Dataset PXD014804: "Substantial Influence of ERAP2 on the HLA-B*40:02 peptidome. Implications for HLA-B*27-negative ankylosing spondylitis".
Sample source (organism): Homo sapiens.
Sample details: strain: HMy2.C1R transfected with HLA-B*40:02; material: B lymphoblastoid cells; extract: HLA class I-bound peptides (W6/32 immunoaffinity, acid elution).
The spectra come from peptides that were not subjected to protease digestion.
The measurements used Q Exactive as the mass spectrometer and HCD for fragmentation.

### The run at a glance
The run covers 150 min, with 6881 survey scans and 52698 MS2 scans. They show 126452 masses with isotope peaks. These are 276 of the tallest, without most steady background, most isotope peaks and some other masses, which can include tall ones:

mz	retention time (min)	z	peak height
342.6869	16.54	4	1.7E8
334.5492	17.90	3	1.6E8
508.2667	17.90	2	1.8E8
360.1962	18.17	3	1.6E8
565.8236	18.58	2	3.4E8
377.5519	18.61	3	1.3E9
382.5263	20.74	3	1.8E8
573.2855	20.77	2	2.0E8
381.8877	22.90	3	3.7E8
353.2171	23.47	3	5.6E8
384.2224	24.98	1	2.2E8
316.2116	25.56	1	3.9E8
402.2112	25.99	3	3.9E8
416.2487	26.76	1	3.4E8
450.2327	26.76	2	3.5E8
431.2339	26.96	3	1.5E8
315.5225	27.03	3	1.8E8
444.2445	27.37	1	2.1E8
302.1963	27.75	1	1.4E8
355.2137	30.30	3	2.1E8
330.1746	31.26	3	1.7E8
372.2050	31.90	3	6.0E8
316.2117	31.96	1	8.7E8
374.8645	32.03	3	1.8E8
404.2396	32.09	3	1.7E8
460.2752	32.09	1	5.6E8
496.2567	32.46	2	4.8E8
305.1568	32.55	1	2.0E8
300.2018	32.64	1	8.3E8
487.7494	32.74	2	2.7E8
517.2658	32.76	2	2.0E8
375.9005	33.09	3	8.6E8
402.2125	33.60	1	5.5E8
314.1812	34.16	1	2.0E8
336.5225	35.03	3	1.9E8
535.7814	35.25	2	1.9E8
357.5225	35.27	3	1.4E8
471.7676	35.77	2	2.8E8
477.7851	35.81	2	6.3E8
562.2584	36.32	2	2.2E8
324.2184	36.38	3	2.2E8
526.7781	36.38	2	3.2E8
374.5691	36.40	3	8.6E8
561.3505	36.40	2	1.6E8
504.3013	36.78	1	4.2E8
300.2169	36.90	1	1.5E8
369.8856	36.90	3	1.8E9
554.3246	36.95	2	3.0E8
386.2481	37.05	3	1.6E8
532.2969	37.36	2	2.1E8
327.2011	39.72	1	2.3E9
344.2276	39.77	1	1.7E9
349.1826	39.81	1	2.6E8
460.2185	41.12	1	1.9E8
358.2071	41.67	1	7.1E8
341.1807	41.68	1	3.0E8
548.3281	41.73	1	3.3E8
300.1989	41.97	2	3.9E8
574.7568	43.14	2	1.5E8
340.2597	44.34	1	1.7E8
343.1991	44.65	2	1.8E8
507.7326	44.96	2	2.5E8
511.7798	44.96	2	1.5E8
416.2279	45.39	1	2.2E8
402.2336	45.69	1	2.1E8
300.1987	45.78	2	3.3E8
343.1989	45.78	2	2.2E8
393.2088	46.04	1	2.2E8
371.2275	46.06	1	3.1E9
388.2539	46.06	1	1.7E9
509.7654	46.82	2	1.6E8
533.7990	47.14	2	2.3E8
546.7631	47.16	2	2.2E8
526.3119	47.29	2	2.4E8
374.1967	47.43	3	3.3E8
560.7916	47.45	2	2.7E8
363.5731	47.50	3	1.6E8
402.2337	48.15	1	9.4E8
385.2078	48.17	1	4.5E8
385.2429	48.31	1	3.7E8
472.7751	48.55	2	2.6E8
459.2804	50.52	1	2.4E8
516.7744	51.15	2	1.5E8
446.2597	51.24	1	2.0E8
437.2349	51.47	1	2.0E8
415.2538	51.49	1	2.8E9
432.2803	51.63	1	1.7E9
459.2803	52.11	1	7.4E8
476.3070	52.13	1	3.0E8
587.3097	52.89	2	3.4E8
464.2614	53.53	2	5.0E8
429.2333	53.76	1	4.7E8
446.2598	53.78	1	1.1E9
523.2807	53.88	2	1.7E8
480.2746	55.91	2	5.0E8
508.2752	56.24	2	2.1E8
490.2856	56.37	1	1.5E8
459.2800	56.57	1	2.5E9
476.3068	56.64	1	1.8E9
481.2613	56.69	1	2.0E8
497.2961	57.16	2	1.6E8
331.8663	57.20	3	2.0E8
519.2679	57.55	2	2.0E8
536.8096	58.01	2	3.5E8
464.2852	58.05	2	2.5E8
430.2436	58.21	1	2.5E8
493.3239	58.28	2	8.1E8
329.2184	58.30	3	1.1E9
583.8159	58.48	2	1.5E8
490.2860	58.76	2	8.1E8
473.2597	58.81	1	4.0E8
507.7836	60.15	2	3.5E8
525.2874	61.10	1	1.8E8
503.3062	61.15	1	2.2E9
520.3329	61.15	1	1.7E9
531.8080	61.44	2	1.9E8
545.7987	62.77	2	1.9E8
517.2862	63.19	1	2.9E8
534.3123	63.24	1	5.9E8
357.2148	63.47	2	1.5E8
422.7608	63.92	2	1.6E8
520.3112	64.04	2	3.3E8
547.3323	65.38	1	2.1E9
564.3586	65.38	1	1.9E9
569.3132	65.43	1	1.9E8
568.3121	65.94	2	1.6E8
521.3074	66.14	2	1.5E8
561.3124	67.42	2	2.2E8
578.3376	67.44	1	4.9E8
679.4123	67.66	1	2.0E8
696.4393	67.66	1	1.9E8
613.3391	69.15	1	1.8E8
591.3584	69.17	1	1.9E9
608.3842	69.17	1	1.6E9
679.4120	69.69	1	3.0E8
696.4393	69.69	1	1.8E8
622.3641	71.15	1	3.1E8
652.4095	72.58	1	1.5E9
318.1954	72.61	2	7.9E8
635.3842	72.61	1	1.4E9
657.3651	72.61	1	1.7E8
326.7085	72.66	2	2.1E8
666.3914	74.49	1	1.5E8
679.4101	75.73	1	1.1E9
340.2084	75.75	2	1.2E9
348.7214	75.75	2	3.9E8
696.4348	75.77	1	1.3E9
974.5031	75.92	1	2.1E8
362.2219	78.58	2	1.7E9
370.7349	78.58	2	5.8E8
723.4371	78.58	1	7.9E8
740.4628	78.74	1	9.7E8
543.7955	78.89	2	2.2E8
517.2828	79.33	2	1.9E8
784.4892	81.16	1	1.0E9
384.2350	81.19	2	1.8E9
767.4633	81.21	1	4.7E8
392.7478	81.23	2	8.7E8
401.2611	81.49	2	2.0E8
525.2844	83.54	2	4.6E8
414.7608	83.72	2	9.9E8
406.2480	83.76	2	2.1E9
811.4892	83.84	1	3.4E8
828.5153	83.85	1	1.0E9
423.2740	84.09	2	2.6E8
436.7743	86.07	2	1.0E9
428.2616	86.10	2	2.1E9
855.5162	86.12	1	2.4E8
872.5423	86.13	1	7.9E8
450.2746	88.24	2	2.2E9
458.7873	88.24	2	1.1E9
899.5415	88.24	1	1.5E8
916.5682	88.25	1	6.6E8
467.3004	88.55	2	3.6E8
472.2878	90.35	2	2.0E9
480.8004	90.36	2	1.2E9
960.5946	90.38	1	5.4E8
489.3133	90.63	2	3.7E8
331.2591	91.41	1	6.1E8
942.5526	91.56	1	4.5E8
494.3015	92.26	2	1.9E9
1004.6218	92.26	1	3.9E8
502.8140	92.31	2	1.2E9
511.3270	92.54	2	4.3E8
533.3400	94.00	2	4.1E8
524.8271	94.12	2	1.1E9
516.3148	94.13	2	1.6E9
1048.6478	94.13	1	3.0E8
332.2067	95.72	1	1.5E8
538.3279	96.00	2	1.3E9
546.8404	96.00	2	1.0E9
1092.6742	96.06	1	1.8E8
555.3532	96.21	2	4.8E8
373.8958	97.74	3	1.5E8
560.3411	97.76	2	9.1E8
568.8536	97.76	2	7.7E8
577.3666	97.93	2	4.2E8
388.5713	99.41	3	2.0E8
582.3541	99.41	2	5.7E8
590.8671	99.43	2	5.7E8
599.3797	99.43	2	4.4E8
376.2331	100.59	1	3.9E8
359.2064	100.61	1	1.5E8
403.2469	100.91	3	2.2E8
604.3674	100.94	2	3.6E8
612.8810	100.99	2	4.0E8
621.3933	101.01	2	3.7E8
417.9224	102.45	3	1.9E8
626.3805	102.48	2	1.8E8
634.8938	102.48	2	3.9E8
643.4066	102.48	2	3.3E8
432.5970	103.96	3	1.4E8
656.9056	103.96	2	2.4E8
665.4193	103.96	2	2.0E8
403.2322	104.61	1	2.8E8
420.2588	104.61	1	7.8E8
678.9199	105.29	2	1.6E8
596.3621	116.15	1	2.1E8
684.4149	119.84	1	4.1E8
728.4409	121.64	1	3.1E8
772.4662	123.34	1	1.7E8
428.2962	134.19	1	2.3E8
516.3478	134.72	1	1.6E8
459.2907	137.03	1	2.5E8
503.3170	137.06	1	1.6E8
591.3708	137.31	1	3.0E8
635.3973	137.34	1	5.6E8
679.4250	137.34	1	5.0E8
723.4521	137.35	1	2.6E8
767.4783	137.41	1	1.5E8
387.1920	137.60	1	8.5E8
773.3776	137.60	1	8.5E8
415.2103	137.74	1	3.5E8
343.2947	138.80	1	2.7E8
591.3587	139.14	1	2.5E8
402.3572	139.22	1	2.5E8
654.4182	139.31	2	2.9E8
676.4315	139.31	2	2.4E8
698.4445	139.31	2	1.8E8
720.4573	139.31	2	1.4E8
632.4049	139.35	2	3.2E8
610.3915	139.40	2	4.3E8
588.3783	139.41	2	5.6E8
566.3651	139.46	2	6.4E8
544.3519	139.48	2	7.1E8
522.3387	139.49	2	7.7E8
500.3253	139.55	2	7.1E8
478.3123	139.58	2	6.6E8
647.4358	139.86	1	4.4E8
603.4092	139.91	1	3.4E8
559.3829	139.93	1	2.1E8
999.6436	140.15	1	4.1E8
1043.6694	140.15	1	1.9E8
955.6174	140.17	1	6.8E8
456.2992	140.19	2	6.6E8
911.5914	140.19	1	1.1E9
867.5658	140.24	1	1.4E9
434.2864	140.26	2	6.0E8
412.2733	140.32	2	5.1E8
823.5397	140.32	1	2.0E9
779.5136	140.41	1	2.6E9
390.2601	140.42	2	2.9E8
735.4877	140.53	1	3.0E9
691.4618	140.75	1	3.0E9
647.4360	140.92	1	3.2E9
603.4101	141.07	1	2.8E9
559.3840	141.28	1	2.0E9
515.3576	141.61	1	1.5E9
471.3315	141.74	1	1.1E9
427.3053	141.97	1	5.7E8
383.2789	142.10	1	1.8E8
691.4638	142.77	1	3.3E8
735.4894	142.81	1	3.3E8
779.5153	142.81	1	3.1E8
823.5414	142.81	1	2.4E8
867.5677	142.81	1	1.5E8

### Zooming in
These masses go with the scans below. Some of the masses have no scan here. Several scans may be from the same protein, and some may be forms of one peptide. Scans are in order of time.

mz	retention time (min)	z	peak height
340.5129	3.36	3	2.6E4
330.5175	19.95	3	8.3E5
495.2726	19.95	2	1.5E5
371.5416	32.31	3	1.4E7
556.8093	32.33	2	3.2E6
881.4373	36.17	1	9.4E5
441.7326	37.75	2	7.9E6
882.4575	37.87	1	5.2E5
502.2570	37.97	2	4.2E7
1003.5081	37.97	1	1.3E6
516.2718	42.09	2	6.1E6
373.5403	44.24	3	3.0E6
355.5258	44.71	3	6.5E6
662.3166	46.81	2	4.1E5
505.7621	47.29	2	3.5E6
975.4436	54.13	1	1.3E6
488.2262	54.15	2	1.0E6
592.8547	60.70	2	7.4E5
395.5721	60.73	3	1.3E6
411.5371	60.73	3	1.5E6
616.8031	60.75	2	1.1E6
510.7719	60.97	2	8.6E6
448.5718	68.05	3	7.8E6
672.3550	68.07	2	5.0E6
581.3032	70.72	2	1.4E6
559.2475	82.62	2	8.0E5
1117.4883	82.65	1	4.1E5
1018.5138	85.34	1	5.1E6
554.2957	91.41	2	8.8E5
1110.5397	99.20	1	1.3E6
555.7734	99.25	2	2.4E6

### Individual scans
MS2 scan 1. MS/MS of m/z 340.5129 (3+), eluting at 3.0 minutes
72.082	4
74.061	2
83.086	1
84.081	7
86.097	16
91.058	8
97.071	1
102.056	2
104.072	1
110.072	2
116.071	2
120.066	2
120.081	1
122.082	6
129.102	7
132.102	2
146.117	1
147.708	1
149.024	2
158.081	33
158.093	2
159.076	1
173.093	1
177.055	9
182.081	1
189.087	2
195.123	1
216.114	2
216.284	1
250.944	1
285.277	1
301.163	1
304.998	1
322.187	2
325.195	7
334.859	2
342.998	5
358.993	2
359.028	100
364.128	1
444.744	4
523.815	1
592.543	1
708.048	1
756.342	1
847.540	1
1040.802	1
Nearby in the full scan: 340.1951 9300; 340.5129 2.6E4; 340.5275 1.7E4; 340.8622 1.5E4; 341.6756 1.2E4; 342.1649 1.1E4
Matched peaks: -
Possible identities: unidentified

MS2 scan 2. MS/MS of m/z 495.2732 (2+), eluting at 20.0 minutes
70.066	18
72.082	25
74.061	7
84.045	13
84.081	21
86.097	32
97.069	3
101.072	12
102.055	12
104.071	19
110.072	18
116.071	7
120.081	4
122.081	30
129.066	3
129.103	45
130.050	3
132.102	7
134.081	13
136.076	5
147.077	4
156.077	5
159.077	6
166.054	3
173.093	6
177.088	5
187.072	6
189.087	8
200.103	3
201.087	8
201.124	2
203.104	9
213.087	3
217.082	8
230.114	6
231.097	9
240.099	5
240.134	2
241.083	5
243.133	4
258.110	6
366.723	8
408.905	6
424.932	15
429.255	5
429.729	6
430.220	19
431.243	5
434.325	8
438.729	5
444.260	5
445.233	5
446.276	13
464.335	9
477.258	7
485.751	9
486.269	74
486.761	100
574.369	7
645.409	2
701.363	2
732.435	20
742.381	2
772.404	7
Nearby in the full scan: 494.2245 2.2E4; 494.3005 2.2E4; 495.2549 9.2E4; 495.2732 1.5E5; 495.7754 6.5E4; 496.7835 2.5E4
Matched peaks: y1+ +L at 132.102, y4+ +SAR at 446.276, y5+ +K at 574.369, y6+ +A at 645.409, y7+ +S at 732.435, y7++ at 366.723, y8++ +E at 431.243, b2+ +QE at 258.110, b8++ at 429.729, b2-H2O+ at 240.099, b2-NH3+ at 241.083, a1+ at 101.072, a2+ at 230.114, precursor-H2O++ at 486.269, precursor-NH3++ at 486.761, int. SA at 159.077, int. ES-CO at 189.087, int. ES at 217.082, E-H2O immonium at 84.045, K-NH3 immonium at 84.081, L/I immonium at 86.097, E immonium at 102.055
Possible identities: {"QESAKSARL": "99%"}
From: Staphylococcal nuclease domain-containing protein 1 (SND1, Q7KZF4)

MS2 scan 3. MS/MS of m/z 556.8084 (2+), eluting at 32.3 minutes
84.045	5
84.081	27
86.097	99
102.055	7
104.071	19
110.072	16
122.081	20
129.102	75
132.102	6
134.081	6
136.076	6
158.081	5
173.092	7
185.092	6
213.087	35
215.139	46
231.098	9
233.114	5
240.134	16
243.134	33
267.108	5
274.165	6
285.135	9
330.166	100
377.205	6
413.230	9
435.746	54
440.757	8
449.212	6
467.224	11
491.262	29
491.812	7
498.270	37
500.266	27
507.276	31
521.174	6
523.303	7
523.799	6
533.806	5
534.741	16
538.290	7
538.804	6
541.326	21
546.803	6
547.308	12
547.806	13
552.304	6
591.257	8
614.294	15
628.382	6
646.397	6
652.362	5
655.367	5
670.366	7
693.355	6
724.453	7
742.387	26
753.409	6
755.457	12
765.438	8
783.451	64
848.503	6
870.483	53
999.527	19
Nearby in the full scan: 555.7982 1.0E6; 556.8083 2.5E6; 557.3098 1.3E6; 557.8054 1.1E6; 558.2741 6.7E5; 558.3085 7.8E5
Matched peaks: y2+ +DV at 233.114, y3+ +P at 330.166, y4+ +H at 467.224, y5+ +F at 614.294, y6+ +K at 742.387, y7+ +K at 870.483, y7++ at 435.746, y8+ +E at 999.527, y8++ at 500.266, b2+ +IE at 243.134, b5+ +KKF at 646.397, b6+ +H at 783.451, b7++ +P at 440.757, b8++ +D at 498.270, y4-H2O+ at 449.212, y8-H2O++ at 491.262, b5-H2O+ at 628.382, b6-H2O+ at 765.438, a2+ at 215.139, a6+ at 755.457, precursor-H2O++ at 547.806, int. PD-CO at 185.092, int. PD at 213.087, int. FH at 285.135, int. KFH at 413.230, int. KKFH at 541.326, E-H2O immonium at 84.045, K-NH3 immonium at 84.081, L/I immonium at 86.097, E immonium at 102.055, H immonium at 110.072
Possible identities: {"IEKKFHPDV": "99%"}
From: Ubiquitin-conjugating enzyme E2 T (UBE2T, Q9NPD8)

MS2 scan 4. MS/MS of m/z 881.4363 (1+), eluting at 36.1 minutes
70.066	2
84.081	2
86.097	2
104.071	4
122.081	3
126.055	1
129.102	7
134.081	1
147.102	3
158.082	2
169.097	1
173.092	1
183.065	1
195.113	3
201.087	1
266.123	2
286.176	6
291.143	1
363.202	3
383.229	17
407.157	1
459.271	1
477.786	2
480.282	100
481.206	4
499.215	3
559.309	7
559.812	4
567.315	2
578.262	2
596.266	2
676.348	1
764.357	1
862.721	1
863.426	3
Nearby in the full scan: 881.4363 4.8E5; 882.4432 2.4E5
Matched peaks: y3+ +PAV at 286.176, y4+ +P at 383.229, y5+ +P at 480.282, y6+ +S at 567.315, b6+ at 499.215, b7+ +P at 596.266, b9+ +PA at 764.357, b6-H2O+ at 481.206, b7-H2O+ at 578.262, precursor-H2O+ at 863.426, int. PA at 169.097, int. EA-CO at 173.092, int. PP at 195.113, int. EA at 201.087, int. PPPA at 363.202, P immonium at 70.066
Possible identities: {"GEAGSPPPAV": "99%"}
From: Nuclear factor of activated T-cells 5 (NFAT5, O94916)

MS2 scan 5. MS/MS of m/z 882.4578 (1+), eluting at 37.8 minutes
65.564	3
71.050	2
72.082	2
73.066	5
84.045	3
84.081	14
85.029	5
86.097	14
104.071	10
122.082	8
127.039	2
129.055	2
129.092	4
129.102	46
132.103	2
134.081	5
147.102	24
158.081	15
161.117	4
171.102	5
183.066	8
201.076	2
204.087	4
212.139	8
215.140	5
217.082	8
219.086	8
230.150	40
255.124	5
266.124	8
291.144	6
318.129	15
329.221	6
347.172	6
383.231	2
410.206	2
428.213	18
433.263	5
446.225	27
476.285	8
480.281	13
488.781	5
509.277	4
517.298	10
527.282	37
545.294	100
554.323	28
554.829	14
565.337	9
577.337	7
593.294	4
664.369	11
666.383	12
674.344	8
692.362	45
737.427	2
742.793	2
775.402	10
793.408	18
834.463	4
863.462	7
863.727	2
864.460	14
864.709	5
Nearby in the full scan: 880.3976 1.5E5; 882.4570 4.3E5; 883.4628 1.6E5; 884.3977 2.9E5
Matched peaks: y5+ at 565.337, y6+ +T at 666.383, b2+ +SE at 217.082, b3+ +T at 318.129, b4+ +K at 446.225, b5+ +V at 545.294, b6+ +F at 692.362, b7+ +T at 793.408, b4-H2O+ at 428.213, b5-H2O+ at 527.282, b7-H2O+ at 775.402, a5+ at 517.298, a6+ at 664.369, int. TK-H2O at 212.139, int. TK at 230.150, int. TKV at 329.221, int. TKVF at 476.285, V immonium at 72.082, E-H2O immonium at 84.045, K-NH3 immonium at 84.081
Possible identities: {"SETKVFTA": "99%"}
From: Ubiquitin-associated protein 2 (UBAP2, Q5T6F2)

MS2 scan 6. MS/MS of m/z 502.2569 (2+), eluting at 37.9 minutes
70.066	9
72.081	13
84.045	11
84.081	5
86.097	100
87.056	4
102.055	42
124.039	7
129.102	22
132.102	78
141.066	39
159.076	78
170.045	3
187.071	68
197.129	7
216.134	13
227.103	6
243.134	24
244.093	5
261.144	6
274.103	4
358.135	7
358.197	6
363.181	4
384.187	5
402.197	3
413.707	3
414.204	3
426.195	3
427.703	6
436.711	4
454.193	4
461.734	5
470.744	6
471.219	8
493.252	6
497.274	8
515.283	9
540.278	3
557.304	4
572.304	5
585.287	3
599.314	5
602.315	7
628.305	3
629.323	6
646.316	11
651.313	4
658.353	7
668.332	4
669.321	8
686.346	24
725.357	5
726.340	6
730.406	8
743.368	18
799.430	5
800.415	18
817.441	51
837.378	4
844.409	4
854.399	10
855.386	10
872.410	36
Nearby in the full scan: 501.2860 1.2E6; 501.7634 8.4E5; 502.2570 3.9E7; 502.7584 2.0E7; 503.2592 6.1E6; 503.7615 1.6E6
Matched peaks: y1+ +I at 132.102, y2+ +E at 261.144, y6+ at 602.315, y7+ +K at 730.406, y8+ +S at 817.441, b2+ +GE at 187.071, b3+ +S at 274.103, b4+ +K at 402.197, b5+ +L at 515.283, b6+ +G at 572.304, b7+ +G at 629.323, b8+ +N at 743.368, b9+ +E at 872.410, b9++ at 436.711, y2-H2O+ at 243.134, y5-H2O+ at 471.219, y6-NH3+ at 585.287, y8-H2O+ at 799.430, y8-NH3+ at 800.415, b4-H2O+ at 384.187, b5-H2O+ at 497.274, b8-H2O+ at 725.357, b8-NH3+ at 726.340, b8-H2O++ at 363.181, b9-H2O+ at 854.399, b9-NH3+ at 855.386, b9-H2O++ at 427.703, a2+ at 159.076, precursor-H2O++ at 493.252, int. SK at 216.134, int. NE at 244.093, int. GGNE at 358.135, E-H2O immonium at 84.045, K-NH3 immonium at 84.081, L/I immonium at 86.097, N immonium at 87.056, E immonium at 102.055
Possible identities: {"GESKLGGNEI": "99%"}
From: Dolichol-phosphate mannosyltransferase subunit 1 (DPM1, O60762)

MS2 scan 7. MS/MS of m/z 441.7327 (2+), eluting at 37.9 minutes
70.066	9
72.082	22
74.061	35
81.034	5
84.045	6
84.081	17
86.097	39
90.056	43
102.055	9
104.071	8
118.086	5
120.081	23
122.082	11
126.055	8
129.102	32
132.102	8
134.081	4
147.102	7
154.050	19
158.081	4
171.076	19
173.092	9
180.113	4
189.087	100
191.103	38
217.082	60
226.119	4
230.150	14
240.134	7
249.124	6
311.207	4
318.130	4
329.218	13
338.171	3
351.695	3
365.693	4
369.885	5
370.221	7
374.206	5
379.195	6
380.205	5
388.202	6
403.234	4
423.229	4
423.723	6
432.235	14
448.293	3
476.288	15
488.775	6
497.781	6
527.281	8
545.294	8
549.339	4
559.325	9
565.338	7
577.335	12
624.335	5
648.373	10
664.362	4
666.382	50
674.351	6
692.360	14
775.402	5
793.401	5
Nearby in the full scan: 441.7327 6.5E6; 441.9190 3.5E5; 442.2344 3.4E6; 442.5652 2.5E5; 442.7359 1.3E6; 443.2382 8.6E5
Same neutral mass as scan 5, in a different charge state and at about the same time. The peaks in common include scan 5's b2+, b3+, b5+, b6+, b7+, y5+ and y6+.
Matched peaks: y1+ +A at 90.056, y2+ +T at 191.103, y3+ +F at 338.171, y5+ +KV at 565.338, y6+ +T at 666.382, b2+ +SE at 217.082, b3+ +T at 318.130, b5+ +KV at 545.294, b6+ +F at 692.360, b7+ +T at 793.401, y2-H2O+ at 173.092, y6-H2O+ at 648.373, b5-H2O+ at 527.281, b6-H2O+ at 674.351, b7-H2O+ at 775.402, b7-H2O++ at 388.202, a2+ at 189.087, a6+ at 664.362, int. TK at 230.150, int. FT at 249.124, int. TKV-H2O at 311.207, int. TKV at 329.218, int. TKVF at 476.288, V immonium at 72.082, T immonium at 74.061, E-H2O immonium at 84.045, K-NH3 immonium at 84.081, E immonium at 102.055, F immonium at 120.081
Possible identities: {"SETKVFTA": "99%"}
From: Ubiquitin-associated protein 2 (UBAP2, Q5T6F2)

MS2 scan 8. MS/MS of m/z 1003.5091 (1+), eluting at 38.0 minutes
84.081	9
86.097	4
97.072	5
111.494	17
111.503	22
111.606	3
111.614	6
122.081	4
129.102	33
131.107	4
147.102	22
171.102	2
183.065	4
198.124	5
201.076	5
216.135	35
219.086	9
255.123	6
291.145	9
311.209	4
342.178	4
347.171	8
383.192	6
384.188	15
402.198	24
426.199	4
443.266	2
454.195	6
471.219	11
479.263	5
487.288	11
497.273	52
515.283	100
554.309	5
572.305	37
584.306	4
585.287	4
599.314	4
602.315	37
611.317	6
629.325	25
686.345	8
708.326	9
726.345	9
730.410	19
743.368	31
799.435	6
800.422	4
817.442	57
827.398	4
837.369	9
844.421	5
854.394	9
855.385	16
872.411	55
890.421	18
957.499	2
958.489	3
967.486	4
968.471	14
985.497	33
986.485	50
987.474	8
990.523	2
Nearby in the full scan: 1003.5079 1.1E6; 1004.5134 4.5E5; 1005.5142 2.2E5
The same neutral mass as scan 6, in a different charge state and at about the same time. Shared peaks include scan 6's b5+, b6+, b7+, b8+, b9+, y6+, y7+ and y8+.
Matched peaks: y6+ at 602.315, y7+ +K at 730.410, y8+ +S at 817.442, b4+ at 402.198, b5+ +L at 515.283, b6+ +G at 572.305, b7+ +G at 629.325, b8+ +N at 743.368, b9+ +E at 872.411, y5-H2O+ at 471.219, y6-H2O+ at 584.306, y6-NH3+ at 585.287, y8-H2O+ at 799.435, y8-NH3+ at 800.422, b5-H2O+ at 497.273, b7-H2O+ at 611.317, b8-NH3+ at 726.345, b9-H2O+ at 854.394, b9-NH3+ at 855.385, a5+ at 487.288, a9+ at 844.421, precursor-H2O+ at 985.497, precursor-NH3+ at 986.485, int. SK-H2O at 198.124, int. SK at 216.135, int. LGGN at 342.178, K-NH3 immonium at 84.081, L/I immonium at 86.097
Possible identities: {"GESKLGGNEI": "99%"}
From: Dolichol-phosphate mannosyltransferase subunit 1 (DPM1, O60762)

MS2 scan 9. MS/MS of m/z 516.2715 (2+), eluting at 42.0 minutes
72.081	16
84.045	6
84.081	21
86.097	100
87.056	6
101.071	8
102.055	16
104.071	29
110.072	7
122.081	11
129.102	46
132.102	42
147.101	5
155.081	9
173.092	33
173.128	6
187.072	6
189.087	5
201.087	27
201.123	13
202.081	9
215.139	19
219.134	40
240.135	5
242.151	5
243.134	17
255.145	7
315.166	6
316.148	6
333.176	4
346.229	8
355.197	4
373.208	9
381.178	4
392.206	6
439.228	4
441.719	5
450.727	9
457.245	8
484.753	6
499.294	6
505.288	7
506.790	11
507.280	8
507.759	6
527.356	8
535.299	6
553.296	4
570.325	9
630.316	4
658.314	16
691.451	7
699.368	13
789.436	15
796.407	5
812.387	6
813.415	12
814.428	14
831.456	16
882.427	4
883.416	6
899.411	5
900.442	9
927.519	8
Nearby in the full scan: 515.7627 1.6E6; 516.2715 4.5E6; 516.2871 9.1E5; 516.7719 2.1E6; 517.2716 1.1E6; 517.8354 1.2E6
Matched peaks: y1+ +L at 132.102, y2+ +S at 219.134, y3+ +N at 333.176, y7+ at 831.456, b2+ +AE at 201.087, b4+ +KQ at 457.245, b5+ +L at 570.325, b6+ +E at 699.368, b7+ +N at 813.415, b8+ +S at 900.442, b8++ at 450.727, y2-H2O+ at 201.123, y3-H2O+ at 315.166, y3-NH3+ at 316.148, y7-NH3+ at 814.428, b4-H2O+ at 439.228, b5-NH3+ at 553.296, b8-H2O+ at 882.427, b8-NH3+ at 883.416, b8-H2O++ at 441.719, a2+ at 173.092, precursor-NH3++ at 507.759, int. NS at 202.081, int. LE-CO at 215.139, int. QL at 242.151, int. LE at 243.134, E-H2O immonium at 84.045, K-NH3 immonium at 84.081, L/I immonium at 86.097, N immonium at 87.056, Q immonium at 101.071, E immonium at 102.055
Possible identities: {"AEKQLENSL": "99%"}
From: Threonine--tRNA ligase 1, cytoplasmic (TARS1, P26639)

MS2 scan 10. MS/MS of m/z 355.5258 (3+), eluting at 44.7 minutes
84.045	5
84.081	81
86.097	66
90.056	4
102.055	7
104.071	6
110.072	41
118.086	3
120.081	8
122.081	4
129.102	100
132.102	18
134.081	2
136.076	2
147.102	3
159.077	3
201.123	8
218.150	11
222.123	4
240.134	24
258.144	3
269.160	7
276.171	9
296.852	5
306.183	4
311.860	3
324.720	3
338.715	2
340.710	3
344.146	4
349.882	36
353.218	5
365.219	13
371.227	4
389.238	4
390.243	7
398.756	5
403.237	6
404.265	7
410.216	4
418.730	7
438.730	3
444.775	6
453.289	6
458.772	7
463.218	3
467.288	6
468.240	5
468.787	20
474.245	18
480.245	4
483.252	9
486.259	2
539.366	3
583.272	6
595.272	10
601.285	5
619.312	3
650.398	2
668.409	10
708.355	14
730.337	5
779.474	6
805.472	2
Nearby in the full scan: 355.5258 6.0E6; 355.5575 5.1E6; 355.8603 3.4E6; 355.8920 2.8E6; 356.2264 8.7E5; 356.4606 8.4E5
Matched peaks: y1+ +A at 90.056, y2+ +K at 218.150, y3+ +F at 365.219, y4+ +D at 480.245, y5+ +D at 595.272, y6+ +I at 708.355, y7++ +K at 418.730, y8++ +E at 483.252, y4-NH3+ at 463.218, y7-NH3++ at 410.216, y8-H2O++ at 474.245, a2+ at 201.123, int. IDD at 344.146, int. EKI-H2O at 353.218, int. EKI at 371.227, int. EKID at 486.259, E-H2O immonium at 84.045, K-NH3 immonium at 84.081, L/I immonium at 86.097, E immonium at 102.055, F immonium at 120.081
Possible identities: {"VEKIDDFKA": "99%"}
From: Thymidylate synthase (TYMS, P04818)

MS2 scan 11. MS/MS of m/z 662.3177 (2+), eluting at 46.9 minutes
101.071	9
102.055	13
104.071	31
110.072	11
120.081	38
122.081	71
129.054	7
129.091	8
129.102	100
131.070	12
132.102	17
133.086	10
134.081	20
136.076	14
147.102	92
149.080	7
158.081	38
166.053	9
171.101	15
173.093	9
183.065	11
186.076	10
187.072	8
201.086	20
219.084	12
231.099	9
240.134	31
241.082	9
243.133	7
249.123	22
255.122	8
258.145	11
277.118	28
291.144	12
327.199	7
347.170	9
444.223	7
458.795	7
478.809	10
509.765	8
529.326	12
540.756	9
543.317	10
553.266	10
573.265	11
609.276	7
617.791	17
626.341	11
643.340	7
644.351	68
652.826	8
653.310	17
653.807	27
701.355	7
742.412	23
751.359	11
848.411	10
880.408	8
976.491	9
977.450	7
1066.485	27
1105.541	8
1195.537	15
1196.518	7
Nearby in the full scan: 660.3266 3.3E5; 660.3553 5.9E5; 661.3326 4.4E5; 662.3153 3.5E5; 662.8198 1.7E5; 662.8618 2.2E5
Matched peaks: y6+ at 751.359, y7+ +E at 880.408, y8+ +W at 1066.485, y9+ +E at 1195.537, b2+ +KE at 258.145, b3+ +W at 444.223, b4+ +E at 573.265, b5+ +K at 701.355, b7+ +FQ at 976.491, b8+ +E at 1105.541, b8++ at 553.266, b9++ +E at 617.791, y2-H2O+ at 201.086, b2-H2O+ at 240.134, b9-NH3++ at 609.276, precursor-H2O++ at 653.310, precursor-NH3++ at 653.807, Q immonium at 101.071, E immonium at 102.055, F immonium at 120.081
Possible identities: {"KEWEKFQEEA": "99%"}
From: Threonine--tRNA ligase 1, cytoplasmic (TARS1, P26639)

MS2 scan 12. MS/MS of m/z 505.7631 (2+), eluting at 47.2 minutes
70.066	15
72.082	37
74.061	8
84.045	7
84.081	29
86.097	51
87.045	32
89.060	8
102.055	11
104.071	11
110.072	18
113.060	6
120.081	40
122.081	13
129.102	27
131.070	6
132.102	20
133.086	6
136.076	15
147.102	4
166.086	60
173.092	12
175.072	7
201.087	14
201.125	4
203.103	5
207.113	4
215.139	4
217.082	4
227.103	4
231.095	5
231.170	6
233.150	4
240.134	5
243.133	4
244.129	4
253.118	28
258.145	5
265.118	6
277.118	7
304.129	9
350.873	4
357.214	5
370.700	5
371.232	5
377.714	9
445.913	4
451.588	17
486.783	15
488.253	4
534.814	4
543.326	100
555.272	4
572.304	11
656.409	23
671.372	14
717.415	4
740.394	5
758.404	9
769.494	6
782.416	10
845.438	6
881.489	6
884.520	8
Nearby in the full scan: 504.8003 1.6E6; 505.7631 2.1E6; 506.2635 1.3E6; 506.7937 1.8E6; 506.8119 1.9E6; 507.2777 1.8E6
Matched peaks: y1+ +F at 166.086, y2+ +S at 253.118, b2+ +KE at 258.145, b3+ +I at 371.232, b5+ +SN at 572.304, b6+ +V at 671.372, b7+ +S at 758.404, b8+ +S at 845.438, b2-H2O+ at 240.134, b5-NH3+ at 555.272, b7-H2O+ at 740.394, b7-H2O++ at 370.700, V immonium at 72.082, E-H2O immonium at 84.045, K-NH3 immonium at 84.081, L/I immonium at 86.097, E immonium at 102.055, F immonium at 120.081
Possible identities: {"KEISNVSSF": "99%"}
From: Zinc finger protein Rlf (RLF, Q13129)

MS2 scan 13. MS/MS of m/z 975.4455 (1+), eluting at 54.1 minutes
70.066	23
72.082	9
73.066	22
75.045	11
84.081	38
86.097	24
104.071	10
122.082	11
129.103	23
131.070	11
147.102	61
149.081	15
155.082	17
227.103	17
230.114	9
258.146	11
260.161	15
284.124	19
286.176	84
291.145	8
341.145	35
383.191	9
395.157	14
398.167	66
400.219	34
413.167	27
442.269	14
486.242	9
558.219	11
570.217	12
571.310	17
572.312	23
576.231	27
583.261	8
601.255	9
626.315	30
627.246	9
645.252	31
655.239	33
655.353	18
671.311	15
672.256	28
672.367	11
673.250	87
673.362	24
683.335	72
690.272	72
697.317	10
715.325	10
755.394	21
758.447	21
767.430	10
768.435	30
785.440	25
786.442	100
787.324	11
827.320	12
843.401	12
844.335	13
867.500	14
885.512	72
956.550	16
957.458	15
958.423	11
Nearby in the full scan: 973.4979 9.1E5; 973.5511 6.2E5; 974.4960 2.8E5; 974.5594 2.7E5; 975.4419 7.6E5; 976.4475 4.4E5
Matched peaks: y3+ +PGL at 286.176, y4+ +N at 400.219, y6+ +PE at 626.315, y7+ +G at 683.335, b5+ at 576.231, b6+ +N at 690.272, b7+ +P at 787.324, y4-NH3+ at 383.191, b5-H2O+ at 558.219, b6-H2O+ at 672.256, b6-NH3+ at 673.250, b8-NH3+ at 827.320, precursor-NH3+ at 958.423, int. EGP at 284.124, int. PEN at 341.145, int. GPEN at 398.167, int. EGPE at 413.167, P immonium at 70.066, L/I immonium at 86.097
Possible identities: {"YEGPENPGL": "99%"}
From: TBC1 domain family member 17 (TBC1D17, Q9HA65)

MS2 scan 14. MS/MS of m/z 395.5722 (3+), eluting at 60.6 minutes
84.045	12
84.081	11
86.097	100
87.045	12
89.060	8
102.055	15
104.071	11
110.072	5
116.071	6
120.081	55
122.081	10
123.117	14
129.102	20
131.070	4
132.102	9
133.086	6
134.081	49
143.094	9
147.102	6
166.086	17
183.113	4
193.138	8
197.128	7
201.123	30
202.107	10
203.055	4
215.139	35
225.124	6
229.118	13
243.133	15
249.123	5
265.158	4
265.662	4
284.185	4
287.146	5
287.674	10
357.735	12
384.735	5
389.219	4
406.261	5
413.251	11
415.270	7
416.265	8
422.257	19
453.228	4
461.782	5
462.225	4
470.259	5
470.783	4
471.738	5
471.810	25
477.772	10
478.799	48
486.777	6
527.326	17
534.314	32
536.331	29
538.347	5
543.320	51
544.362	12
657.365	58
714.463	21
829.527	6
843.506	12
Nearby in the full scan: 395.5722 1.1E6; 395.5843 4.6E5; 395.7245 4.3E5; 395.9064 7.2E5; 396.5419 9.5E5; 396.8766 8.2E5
Matched peaks: y1+ +L at 132.102, y3+ +QR at 416.265, y4+ +K at 544.362, y6+ +GL at 714.463, y6++ at 357.735, y7+ +E at 843.506, y7++ at 422.257, y8++ +L at 478.799, y9++ +E at 543.320, b2+ +VE at 229.118, y4-NH3+ at 527.326, y7-H2O++ at 413.251, y9-H2O++ at 534.314, a2+ at 201.123, int. EL-CO at 215.139, int. EL-H2O at 225.124, int. EL at 243.133, E-H2O immonium at 84.045, K-NH3 immonium at 84.081, L/I immonium at 86.097, E immonium at 102.055
Possible identities: {"VELEGLKQRL": "99%"}
From: DNA topoisomerase 2-alpha (TOP2A, P11388)

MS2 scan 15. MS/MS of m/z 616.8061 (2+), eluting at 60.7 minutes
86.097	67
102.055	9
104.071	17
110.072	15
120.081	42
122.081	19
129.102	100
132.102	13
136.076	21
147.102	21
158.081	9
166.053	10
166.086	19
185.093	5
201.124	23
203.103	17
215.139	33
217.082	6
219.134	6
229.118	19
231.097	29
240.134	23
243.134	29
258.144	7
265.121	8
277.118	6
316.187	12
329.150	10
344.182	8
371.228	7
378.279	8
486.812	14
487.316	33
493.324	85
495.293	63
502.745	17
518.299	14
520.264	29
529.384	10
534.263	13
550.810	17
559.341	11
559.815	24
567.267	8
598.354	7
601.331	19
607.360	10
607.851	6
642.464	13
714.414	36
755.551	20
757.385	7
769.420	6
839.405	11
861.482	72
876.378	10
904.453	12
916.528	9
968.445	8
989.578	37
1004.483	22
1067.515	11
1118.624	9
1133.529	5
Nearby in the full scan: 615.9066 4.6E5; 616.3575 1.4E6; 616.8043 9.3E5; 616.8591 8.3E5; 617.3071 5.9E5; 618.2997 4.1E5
Matched peaks: y1+ +F at 166.086, y2+ +Y at 329.150, y7+ at 1004.483, y7++ at 502.745, y8+ +E at 1133.529, y8++ at 567.267, b2+ +VE at 229.118, b6+ at 757.385, b7+ +F at 904.453, b8+ +Y at 1067.515, b8++ at 534.263, a2+ at 201.124, E immonium at 102.055, F immonium at 120.081, Y immonium at 136.076
Possible identities: {"VEKERDFYF": "90%"}
From: Microtubule-associated protein RP/EB family member 2 (MAPRE2, Q15555)
Likely co-fragmented peptide: IEKFIREPSL (2+), giving y1+ at 132.102, y2+ at 219.134, b2+ at 243.134, y3+ at 316.187, b3+ at 371.228, b4+ at 518.299, y5+ at 601.331, y6+ at 714.414, y7+ at 861.482, b7+ at 916.528, y8+ at 989.578, y9+ at 1118.624

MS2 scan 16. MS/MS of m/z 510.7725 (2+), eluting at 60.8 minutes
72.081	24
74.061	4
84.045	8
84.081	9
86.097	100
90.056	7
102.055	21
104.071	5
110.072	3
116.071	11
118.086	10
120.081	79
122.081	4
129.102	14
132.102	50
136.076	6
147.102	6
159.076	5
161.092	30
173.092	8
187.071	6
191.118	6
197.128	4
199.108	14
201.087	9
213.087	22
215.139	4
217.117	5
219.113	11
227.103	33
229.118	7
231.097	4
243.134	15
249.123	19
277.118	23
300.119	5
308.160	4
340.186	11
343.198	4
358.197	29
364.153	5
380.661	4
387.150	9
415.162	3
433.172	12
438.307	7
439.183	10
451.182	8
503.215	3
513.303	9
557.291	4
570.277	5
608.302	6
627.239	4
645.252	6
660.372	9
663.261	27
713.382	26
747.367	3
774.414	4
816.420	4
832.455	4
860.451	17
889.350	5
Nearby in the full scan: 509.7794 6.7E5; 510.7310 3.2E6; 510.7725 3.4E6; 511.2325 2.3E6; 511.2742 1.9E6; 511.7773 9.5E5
Matched peaks: y1+ +A at 90.056, y2+ +A at 161.092, y3+ +F at 308.160, b2+ +AE at 201.087, b5+ +KID at 557.291, b7+ +GV at 713.382, b8+ +F at 860.451, a2+ at 173.092, a8+ at 832.455, V immonium at 72.081, E-H2O immonium at 84.045, K-NH3 immonium at 84.081, L/I immonium at 86.097, E immonium at 102.055, F immonium at 120.081
Possible identities: {"AEKIDGVFAA": "99%"}
From: Replication factor C subunit 4 (RFC4, P35249)
Likely co-fragmented peptide: FESSPDPEL (2+), giving y1+ at 132.102, b2+ at 277.118, y3+ at 358.197, b3+ at 364.153, b4+ at 451.182, y5+ at 570.277, b6+ at 663.261

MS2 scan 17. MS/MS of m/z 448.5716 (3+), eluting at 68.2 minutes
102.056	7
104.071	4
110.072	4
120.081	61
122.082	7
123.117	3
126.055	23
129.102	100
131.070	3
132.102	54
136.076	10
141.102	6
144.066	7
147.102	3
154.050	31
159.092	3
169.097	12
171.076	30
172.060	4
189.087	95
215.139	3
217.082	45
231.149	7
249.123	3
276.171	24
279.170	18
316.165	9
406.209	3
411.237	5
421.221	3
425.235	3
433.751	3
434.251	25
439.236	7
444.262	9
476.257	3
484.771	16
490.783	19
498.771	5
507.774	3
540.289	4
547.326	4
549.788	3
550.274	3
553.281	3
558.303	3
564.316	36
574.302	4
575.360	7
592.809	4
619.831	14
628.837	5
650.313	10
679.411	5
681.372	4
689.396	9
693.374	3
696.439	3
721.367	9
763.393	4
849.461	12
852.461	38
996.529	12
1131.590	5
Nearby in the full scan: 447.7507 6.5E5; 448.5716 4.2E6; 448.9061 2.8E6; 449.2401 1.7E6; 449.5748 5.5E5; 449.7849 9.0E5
Matched peaks: y1+ +L at 132.102, y2+ +F at 279.170, y5+ +KPA at 575.360, y6+ +N at 689.396, y7+ +Y at 852.461, y8++ +K at 490.783, y9++ +F at 564.316, y10++ +E at 628.837, b2+ +SE at 217.082, y10-H2O++ at 619.831, a2+ at 189.087, int. PA-CO at 141.102, int. PA at 169.097, int. FK at 276.171, int. PAF at 316.165, int. KYN at 406.209, int. NKPA at 411.237, int. FKY at 439.236, int. KPAF at 444.262, int. FKYN at 553.281, E immonium at 102.056, F immonium at 120.081, Y immonium at 136.076
Possible identities: {"SEFKYNKPAFL": "99%"}
From: Ubiquitin-conjugating enzyme E2 T (UBE2T, Q9NPD8)

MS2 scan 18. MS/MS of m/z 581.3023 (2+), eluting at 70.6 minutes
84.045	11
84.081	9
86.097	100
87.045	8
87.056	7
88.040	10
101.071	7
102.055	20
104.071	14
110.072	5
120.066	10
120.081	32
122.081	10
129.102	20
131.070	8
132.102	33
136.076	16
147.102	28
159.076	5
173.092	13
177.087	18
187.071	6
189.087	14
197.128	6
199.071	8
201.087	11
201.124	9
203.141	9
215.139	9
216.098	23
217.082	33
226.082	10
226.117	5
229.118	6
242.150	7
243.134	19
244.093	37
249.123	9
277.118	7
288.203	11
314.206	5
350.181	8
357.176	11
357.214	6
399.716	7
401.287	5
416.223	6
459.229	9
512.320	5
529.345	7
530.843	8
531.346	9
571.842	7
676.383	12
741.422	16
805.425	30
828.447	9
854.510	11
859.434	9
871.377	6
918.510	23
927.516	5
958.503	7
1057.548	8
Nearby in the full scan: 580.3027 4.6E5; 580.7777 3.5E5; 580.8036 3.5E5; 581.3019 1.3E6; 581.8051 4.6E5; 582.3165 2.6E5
Matched peaks: y1+ +L at 132.102, y2+ +R at 288.203, y3+ +L at 401.287, y4+ +Q at 529.345, y5+ +M[Oxidation] at 676.383, y6+ +E at 805.425, y7+ +I at 918.510, b2+ +NE at 244.093, b3+ +I at 357.176, y4-NH3+ at 512.320, y6-CH4SO+ at 741.422, y7-CH4SO+ at 854.510, b2-H2O+ at 226.082, a1+ at 87.056, a2+ at 216.098, E-H2O immonium at 84.045, L/I immonium at 86.097, Q immonium at 101.071, E immonium at 102.055
Possible identities: {"NEIEM[Oxidation]QLRL": "99%"}
From: Centrosomal protein of 76 kDa (CEP76, Q8TAP6)

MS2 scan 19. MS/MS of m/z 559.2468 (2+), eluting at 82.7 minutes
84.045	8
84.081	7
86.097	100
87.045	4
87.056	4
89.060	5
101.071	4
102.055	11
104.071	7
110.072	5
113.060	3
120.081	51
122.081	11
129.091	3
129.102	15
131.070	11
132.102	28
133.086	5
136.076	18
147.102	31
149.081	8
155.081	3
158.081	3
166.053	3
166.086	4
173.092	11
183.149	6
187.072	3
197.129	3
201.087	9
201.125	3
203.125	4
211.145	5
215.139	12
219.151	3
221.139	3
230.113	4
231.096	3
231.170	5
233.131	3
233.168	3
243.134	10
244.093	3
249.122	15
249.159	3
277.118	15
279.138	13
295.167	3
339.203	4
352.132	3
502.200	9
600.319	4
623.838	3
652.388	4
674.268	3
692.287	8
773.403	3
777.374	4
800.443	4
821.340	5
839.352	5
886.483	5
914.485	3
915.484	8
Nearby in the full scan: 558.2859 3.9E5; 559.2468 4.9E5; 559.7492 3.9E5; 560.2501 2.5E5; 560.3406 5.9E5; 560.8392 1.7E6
Matched peaks: y1+ +L at 132.102, y2+ +M[Oxidation] at 279.138, b2+ +FE at 277.118, b6+ at 692.287, b7+ +F at 839.352, y2-CH4SO+ at 215.139, y7-CH4SO+ at 777.374, b7-H2O+ at 821.340, a2+ at 249.122, int. EG at 187.072, int. TQ at 230.113, int. ET at 231.096, int. GFM[Oxidation] at 352.132, E-H2O immonium at 84.045, L/I immonium at 86.097, Q immonium at 101.071, E immonium at 102.055, F immonium at 120.081
Possible identities: {"FETQEGFM[Oxidation]L": "99%"}
From: Serine/threonine-protein kinase pim-2 (PIM2, Q9P1W9)

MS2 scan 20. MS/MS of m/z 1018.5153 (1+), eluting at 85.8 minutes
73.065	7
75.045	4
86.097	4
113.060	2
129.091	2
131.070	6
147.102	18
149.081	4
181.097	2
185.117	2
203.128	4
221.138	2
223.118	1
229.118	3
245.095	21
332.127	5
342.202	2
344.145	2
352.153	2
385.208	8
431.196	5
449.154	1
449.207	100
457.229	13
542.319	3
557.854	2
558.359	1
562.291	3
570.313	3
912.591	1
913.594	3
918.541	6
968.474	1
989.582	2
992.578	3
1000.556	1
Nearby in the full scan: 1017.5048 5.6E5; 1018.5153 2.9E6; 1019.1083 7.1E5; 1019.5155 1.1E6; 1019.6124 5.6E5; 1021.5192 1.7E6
Matched peaks: y3+ +M[Oxidation]SV at 352.153, y4+ +P at 449.207, y5+ +I at 562.291, b2+ +LD at 229.118, b3+ +I at 342.202, b4+ +D at 457.229, b5+ +I at 570.313, y4-CH4SO+ at 385.208, y4-H2O+ at 431.196, a5+ at 542.319, int. PM[Oxidation] at 245.095, int. PM[Oxidation]S at 332.127, int. DID at 344.145, L/I immonium at 86.097
Possible identities: {"LDIDIPM[Oxidation]SV": "85%", "LDLDIPM[Oxidation]SV": "15%"}
The I/L forms fit the peaks equally well.
From: Alpha-globin transcription factor CP2 (TFCP2, Q12800) (or a close relative)

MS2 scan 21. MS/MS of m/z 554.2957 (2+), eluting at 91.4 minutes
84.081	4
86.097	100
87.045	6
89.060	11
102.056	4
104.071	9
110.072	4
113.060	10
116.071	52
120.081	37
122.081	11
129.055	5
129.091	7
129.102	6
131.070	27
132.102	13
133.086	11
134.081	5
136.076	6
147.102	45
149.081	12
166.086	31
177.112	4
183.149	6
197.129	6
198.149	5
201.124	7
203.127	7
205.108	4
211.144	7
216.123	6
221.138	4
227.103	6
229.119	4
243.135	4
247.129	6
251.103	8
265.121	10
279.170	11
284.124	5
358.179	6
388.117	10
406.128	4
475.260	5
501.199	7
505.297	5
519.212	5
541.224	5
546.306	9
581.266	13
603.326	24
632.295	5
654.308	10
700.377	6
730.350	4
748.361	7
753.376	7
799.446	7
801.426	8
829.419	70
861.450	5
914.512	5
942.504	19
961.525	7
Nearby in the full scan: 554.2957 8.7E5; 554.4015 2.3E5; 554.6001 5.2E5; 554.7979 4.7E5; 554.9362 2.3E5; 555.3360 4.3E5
Matched peaks: y1+ +F at 166.086, y2+ +L at 279.170, b4+ at 546.306, b5+ +G at 603.326, b6+ +P at 700.377, b7+ +E at 829.419, b8+ +L at 942.504, a7+ at 801.426, a8+ at 914.512, int. GPE at 284.124, L/I immonium at 86.097, E immonium at 102.056, F immonium at 120.081
Possible identities: {"RELFGPELF": "95%"}
From: Replication factor C subunit 4 (RFC4, P35249)

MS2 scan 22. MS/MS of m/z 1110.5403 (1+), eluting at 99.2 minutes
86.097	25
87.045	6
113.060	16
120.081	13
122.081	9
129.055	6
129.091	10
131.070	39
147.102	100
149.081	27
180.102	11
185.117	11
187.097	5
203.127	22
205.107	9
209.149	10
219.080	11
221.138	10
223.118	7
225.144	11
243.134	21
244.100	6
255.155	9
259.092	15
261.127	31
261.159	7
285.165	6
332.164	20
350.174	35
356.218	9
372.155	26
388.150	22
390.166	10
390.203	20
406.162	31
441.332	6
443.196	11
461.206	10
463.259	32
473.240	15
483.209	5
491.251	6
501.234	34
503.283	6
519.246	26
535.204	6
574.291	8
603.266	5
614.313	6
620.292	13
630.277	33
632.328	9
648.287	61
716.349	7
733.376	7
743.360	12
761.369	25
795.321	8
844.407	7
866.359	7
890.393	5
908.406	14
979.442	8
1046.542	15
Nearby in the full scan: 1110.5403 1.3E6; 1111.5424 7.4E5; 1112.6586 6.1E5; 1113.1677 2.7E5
Matched peaks: y3+ +M[Oxidation]AL at 350.174, y4+ +I at 463.259, b2+ +EE at 259.092, b3+ +F at 406.162, b4+ +L at 519.246, b5+ +E at 648.287, b6+ +I at 761.369, b7+ +M[Oxidation] at 908.406, b8+ +A at 979.442, y3-H2O+ at 332.164, y5-H2O+ at 574.291, b4-H2O+ at 501.234, b5-H2O+ at 630.277, b6-H2O+ at 743.360, b7-CH4SO+ at 844.407, b7-H2O+ at 890.393, a4+ at 491.251, a5+ at 620.292, a6+ at 733.376, precursor-CH4SO+ at 1046.542, int. LEI at 356.218, int. EIM[Oxidation]-H2O at 372.155, int. EIM[Oxidation] at 390.166, int. EFL at 390.203, int. EIM[Oxidation]A at 461.206, int. FLEI at 503.283, L/I immonium at 86.097, F immonium at 120.081
Possible identities: {"EEFLEIM[Oxidation]AL": "99%"}
From: NGFI-A-binding protein 2 (NAB2, Q15742) (or a close relative)

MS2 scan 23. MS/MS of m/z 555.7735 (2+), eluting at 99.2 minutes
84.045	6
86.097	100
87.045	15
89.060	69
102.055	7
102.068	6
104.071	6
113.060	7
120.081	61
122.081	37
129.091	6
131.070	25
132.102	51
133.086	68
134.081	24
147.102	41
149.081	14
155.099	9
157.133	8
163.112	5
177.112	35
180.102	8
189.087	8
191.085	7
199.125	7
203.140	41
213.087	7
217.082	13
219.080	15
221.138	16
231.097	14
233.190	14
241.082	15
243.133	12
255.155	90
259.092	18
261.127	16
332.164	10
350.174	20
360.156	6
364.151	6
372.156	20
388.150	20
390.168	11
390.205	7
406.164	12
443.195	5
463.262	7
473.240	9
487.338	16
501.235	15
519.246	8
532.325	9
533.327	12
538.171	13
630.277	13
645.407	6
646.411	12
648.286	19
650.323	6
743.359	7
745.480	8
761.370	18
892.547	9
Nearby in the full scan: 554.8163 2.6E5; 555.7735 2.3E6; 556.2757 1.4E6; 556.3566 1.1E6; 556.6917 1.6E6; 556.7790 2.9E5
The same neutral mass as scan 22, in a different charge state and at about the same time. Shared peaks include scan 22's b2+, b3+, b4+, b5+, b6+, y3+ and y4+.
Matched peaks: y1+ +L at 132.102, y2+ +A at 203.140, y3+ +M[Oxidation] at 350.174, y4+ +I at 463.262, b2+ +EE at 259.092, b3+ +F at 406.164, b4+ +L at 519.246, b5+ +E at 648.286, b6+ +I at 761.370, y3-H2O+ at 332.164, b2-H2O+ at 241.082, b3-H2O+ at 388.150, b4-H2O+ at 501.235, b5-H2O+ at 630.277, b6-H2O+ at 743.359, a1+ at 102.055, a2+ at 231.097, int. EIM[Oxidation]-H2O at 372.156, int. EIM[Oxidation] at 390.168, int. EFL at 390.205, E-H2O immonium at 84.045, L/I immonium at 86.097, F immonium at 120.081
Possible identities: {"EEFLEIM[Oxidation]AL": "99%"}
From: NGFI-A-binding protein 2 (NAB2, Q15742) (or a close relative)

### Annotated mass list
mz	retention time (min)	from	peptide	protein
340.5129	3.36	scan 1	unlabelled	-
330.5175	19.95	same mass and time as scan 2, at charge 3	QESAKSARL	SND1
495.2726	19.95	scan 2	QESAKSARL	SND1
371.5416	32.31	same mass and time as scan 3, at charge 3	IEKKFHPDV	UBE2T
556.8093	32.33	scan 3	IEKKFHPDV	UBE2T
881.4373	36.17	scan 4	GEAGSPPPAV	NFAT5
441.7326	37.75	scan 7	SETKVFTA	UBAP2
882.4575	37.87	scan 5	SETKVFTA	UBAP2
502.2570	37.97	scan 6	GESKLGGNEI	DPM1
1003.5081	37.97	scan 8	GESKLGGNEI	DPM1
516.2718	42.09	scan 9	AEKQLENSL	TARS1
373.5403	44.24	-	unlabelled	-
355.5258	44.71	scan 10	VEKIDDFKA	TYMS
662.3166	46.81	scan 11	KEWEKFQEEA	TARS1
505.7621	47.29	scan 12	KEISNVSSF	RLF
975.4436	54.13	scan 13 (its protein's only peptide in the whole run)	YEGPENPGL	TBC1D17 (rests on one peptide)
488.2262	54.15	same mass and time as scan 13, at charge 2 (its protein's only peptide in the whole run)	YEGPENPGL	TBC1D17 (rests on one peptide)
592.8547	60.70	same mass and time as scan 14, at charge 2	VELEGLKQRL	TOP2A
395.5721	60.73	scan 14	VELEGLKQRL	TOP2A
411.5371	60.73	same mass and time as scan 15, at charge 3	VEKERDFYF	MAPRE2
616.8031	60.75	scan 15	VEKERDFYF	MAPRE2
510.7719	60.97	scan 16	AEKIDGVFAA	RFC4
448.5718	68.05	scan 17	SEFKYNKPAFL	UBE2T
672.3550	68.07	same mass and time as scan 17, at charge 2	SEFKYNKPAFL	UBE2T
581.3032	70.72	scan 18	NEIEM[Oxidation]QLRL	CEP76
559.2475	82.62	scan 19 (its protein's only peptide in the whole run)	FETQEGFM[Oxidation]L	PIM2 (rests on one peptide)
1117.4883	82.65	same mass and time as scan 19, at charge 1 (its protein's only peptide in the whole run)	FETQEGFM[Oxidation]L	PIM2 (rests on one peptide)
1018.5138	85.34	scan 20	LDIDIPM[Oxidation]SV	TFCP2 (or a close relative)
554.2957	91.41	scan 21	RELFGPELF	RFC4
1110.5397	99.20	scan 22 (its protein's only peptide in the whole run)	EEFLEIM[Oxidation]AL	NAB2 (or a close relative) (rests on one peptide)
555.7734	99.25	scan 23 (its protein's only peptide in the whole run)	EEFLEIM[Oxidation]AL	NAB2 (or a close relative) (rests on one peptide)

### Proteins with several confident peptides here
- Scans 3 and 17: 2 peptides of Ubiquitin-conjugating enzyme E2 T (UBE2T, Q9NPD8). These scans cover residues 130-140 and 189-197 of its 197 residues.
- Scans 9 and 11: 2 peptides of Threonine--tRNA ligase 1, cytoplasmic (TARS1, P26639). These scans cover residues 309-318 and 515-523 of its 723 residues.
- Scans 16 and 21: 2 peptides of Replication factor C subunit 4 (RFC4, P35249). These scans cover residues 93-101 and 271-280 of its 363 residues.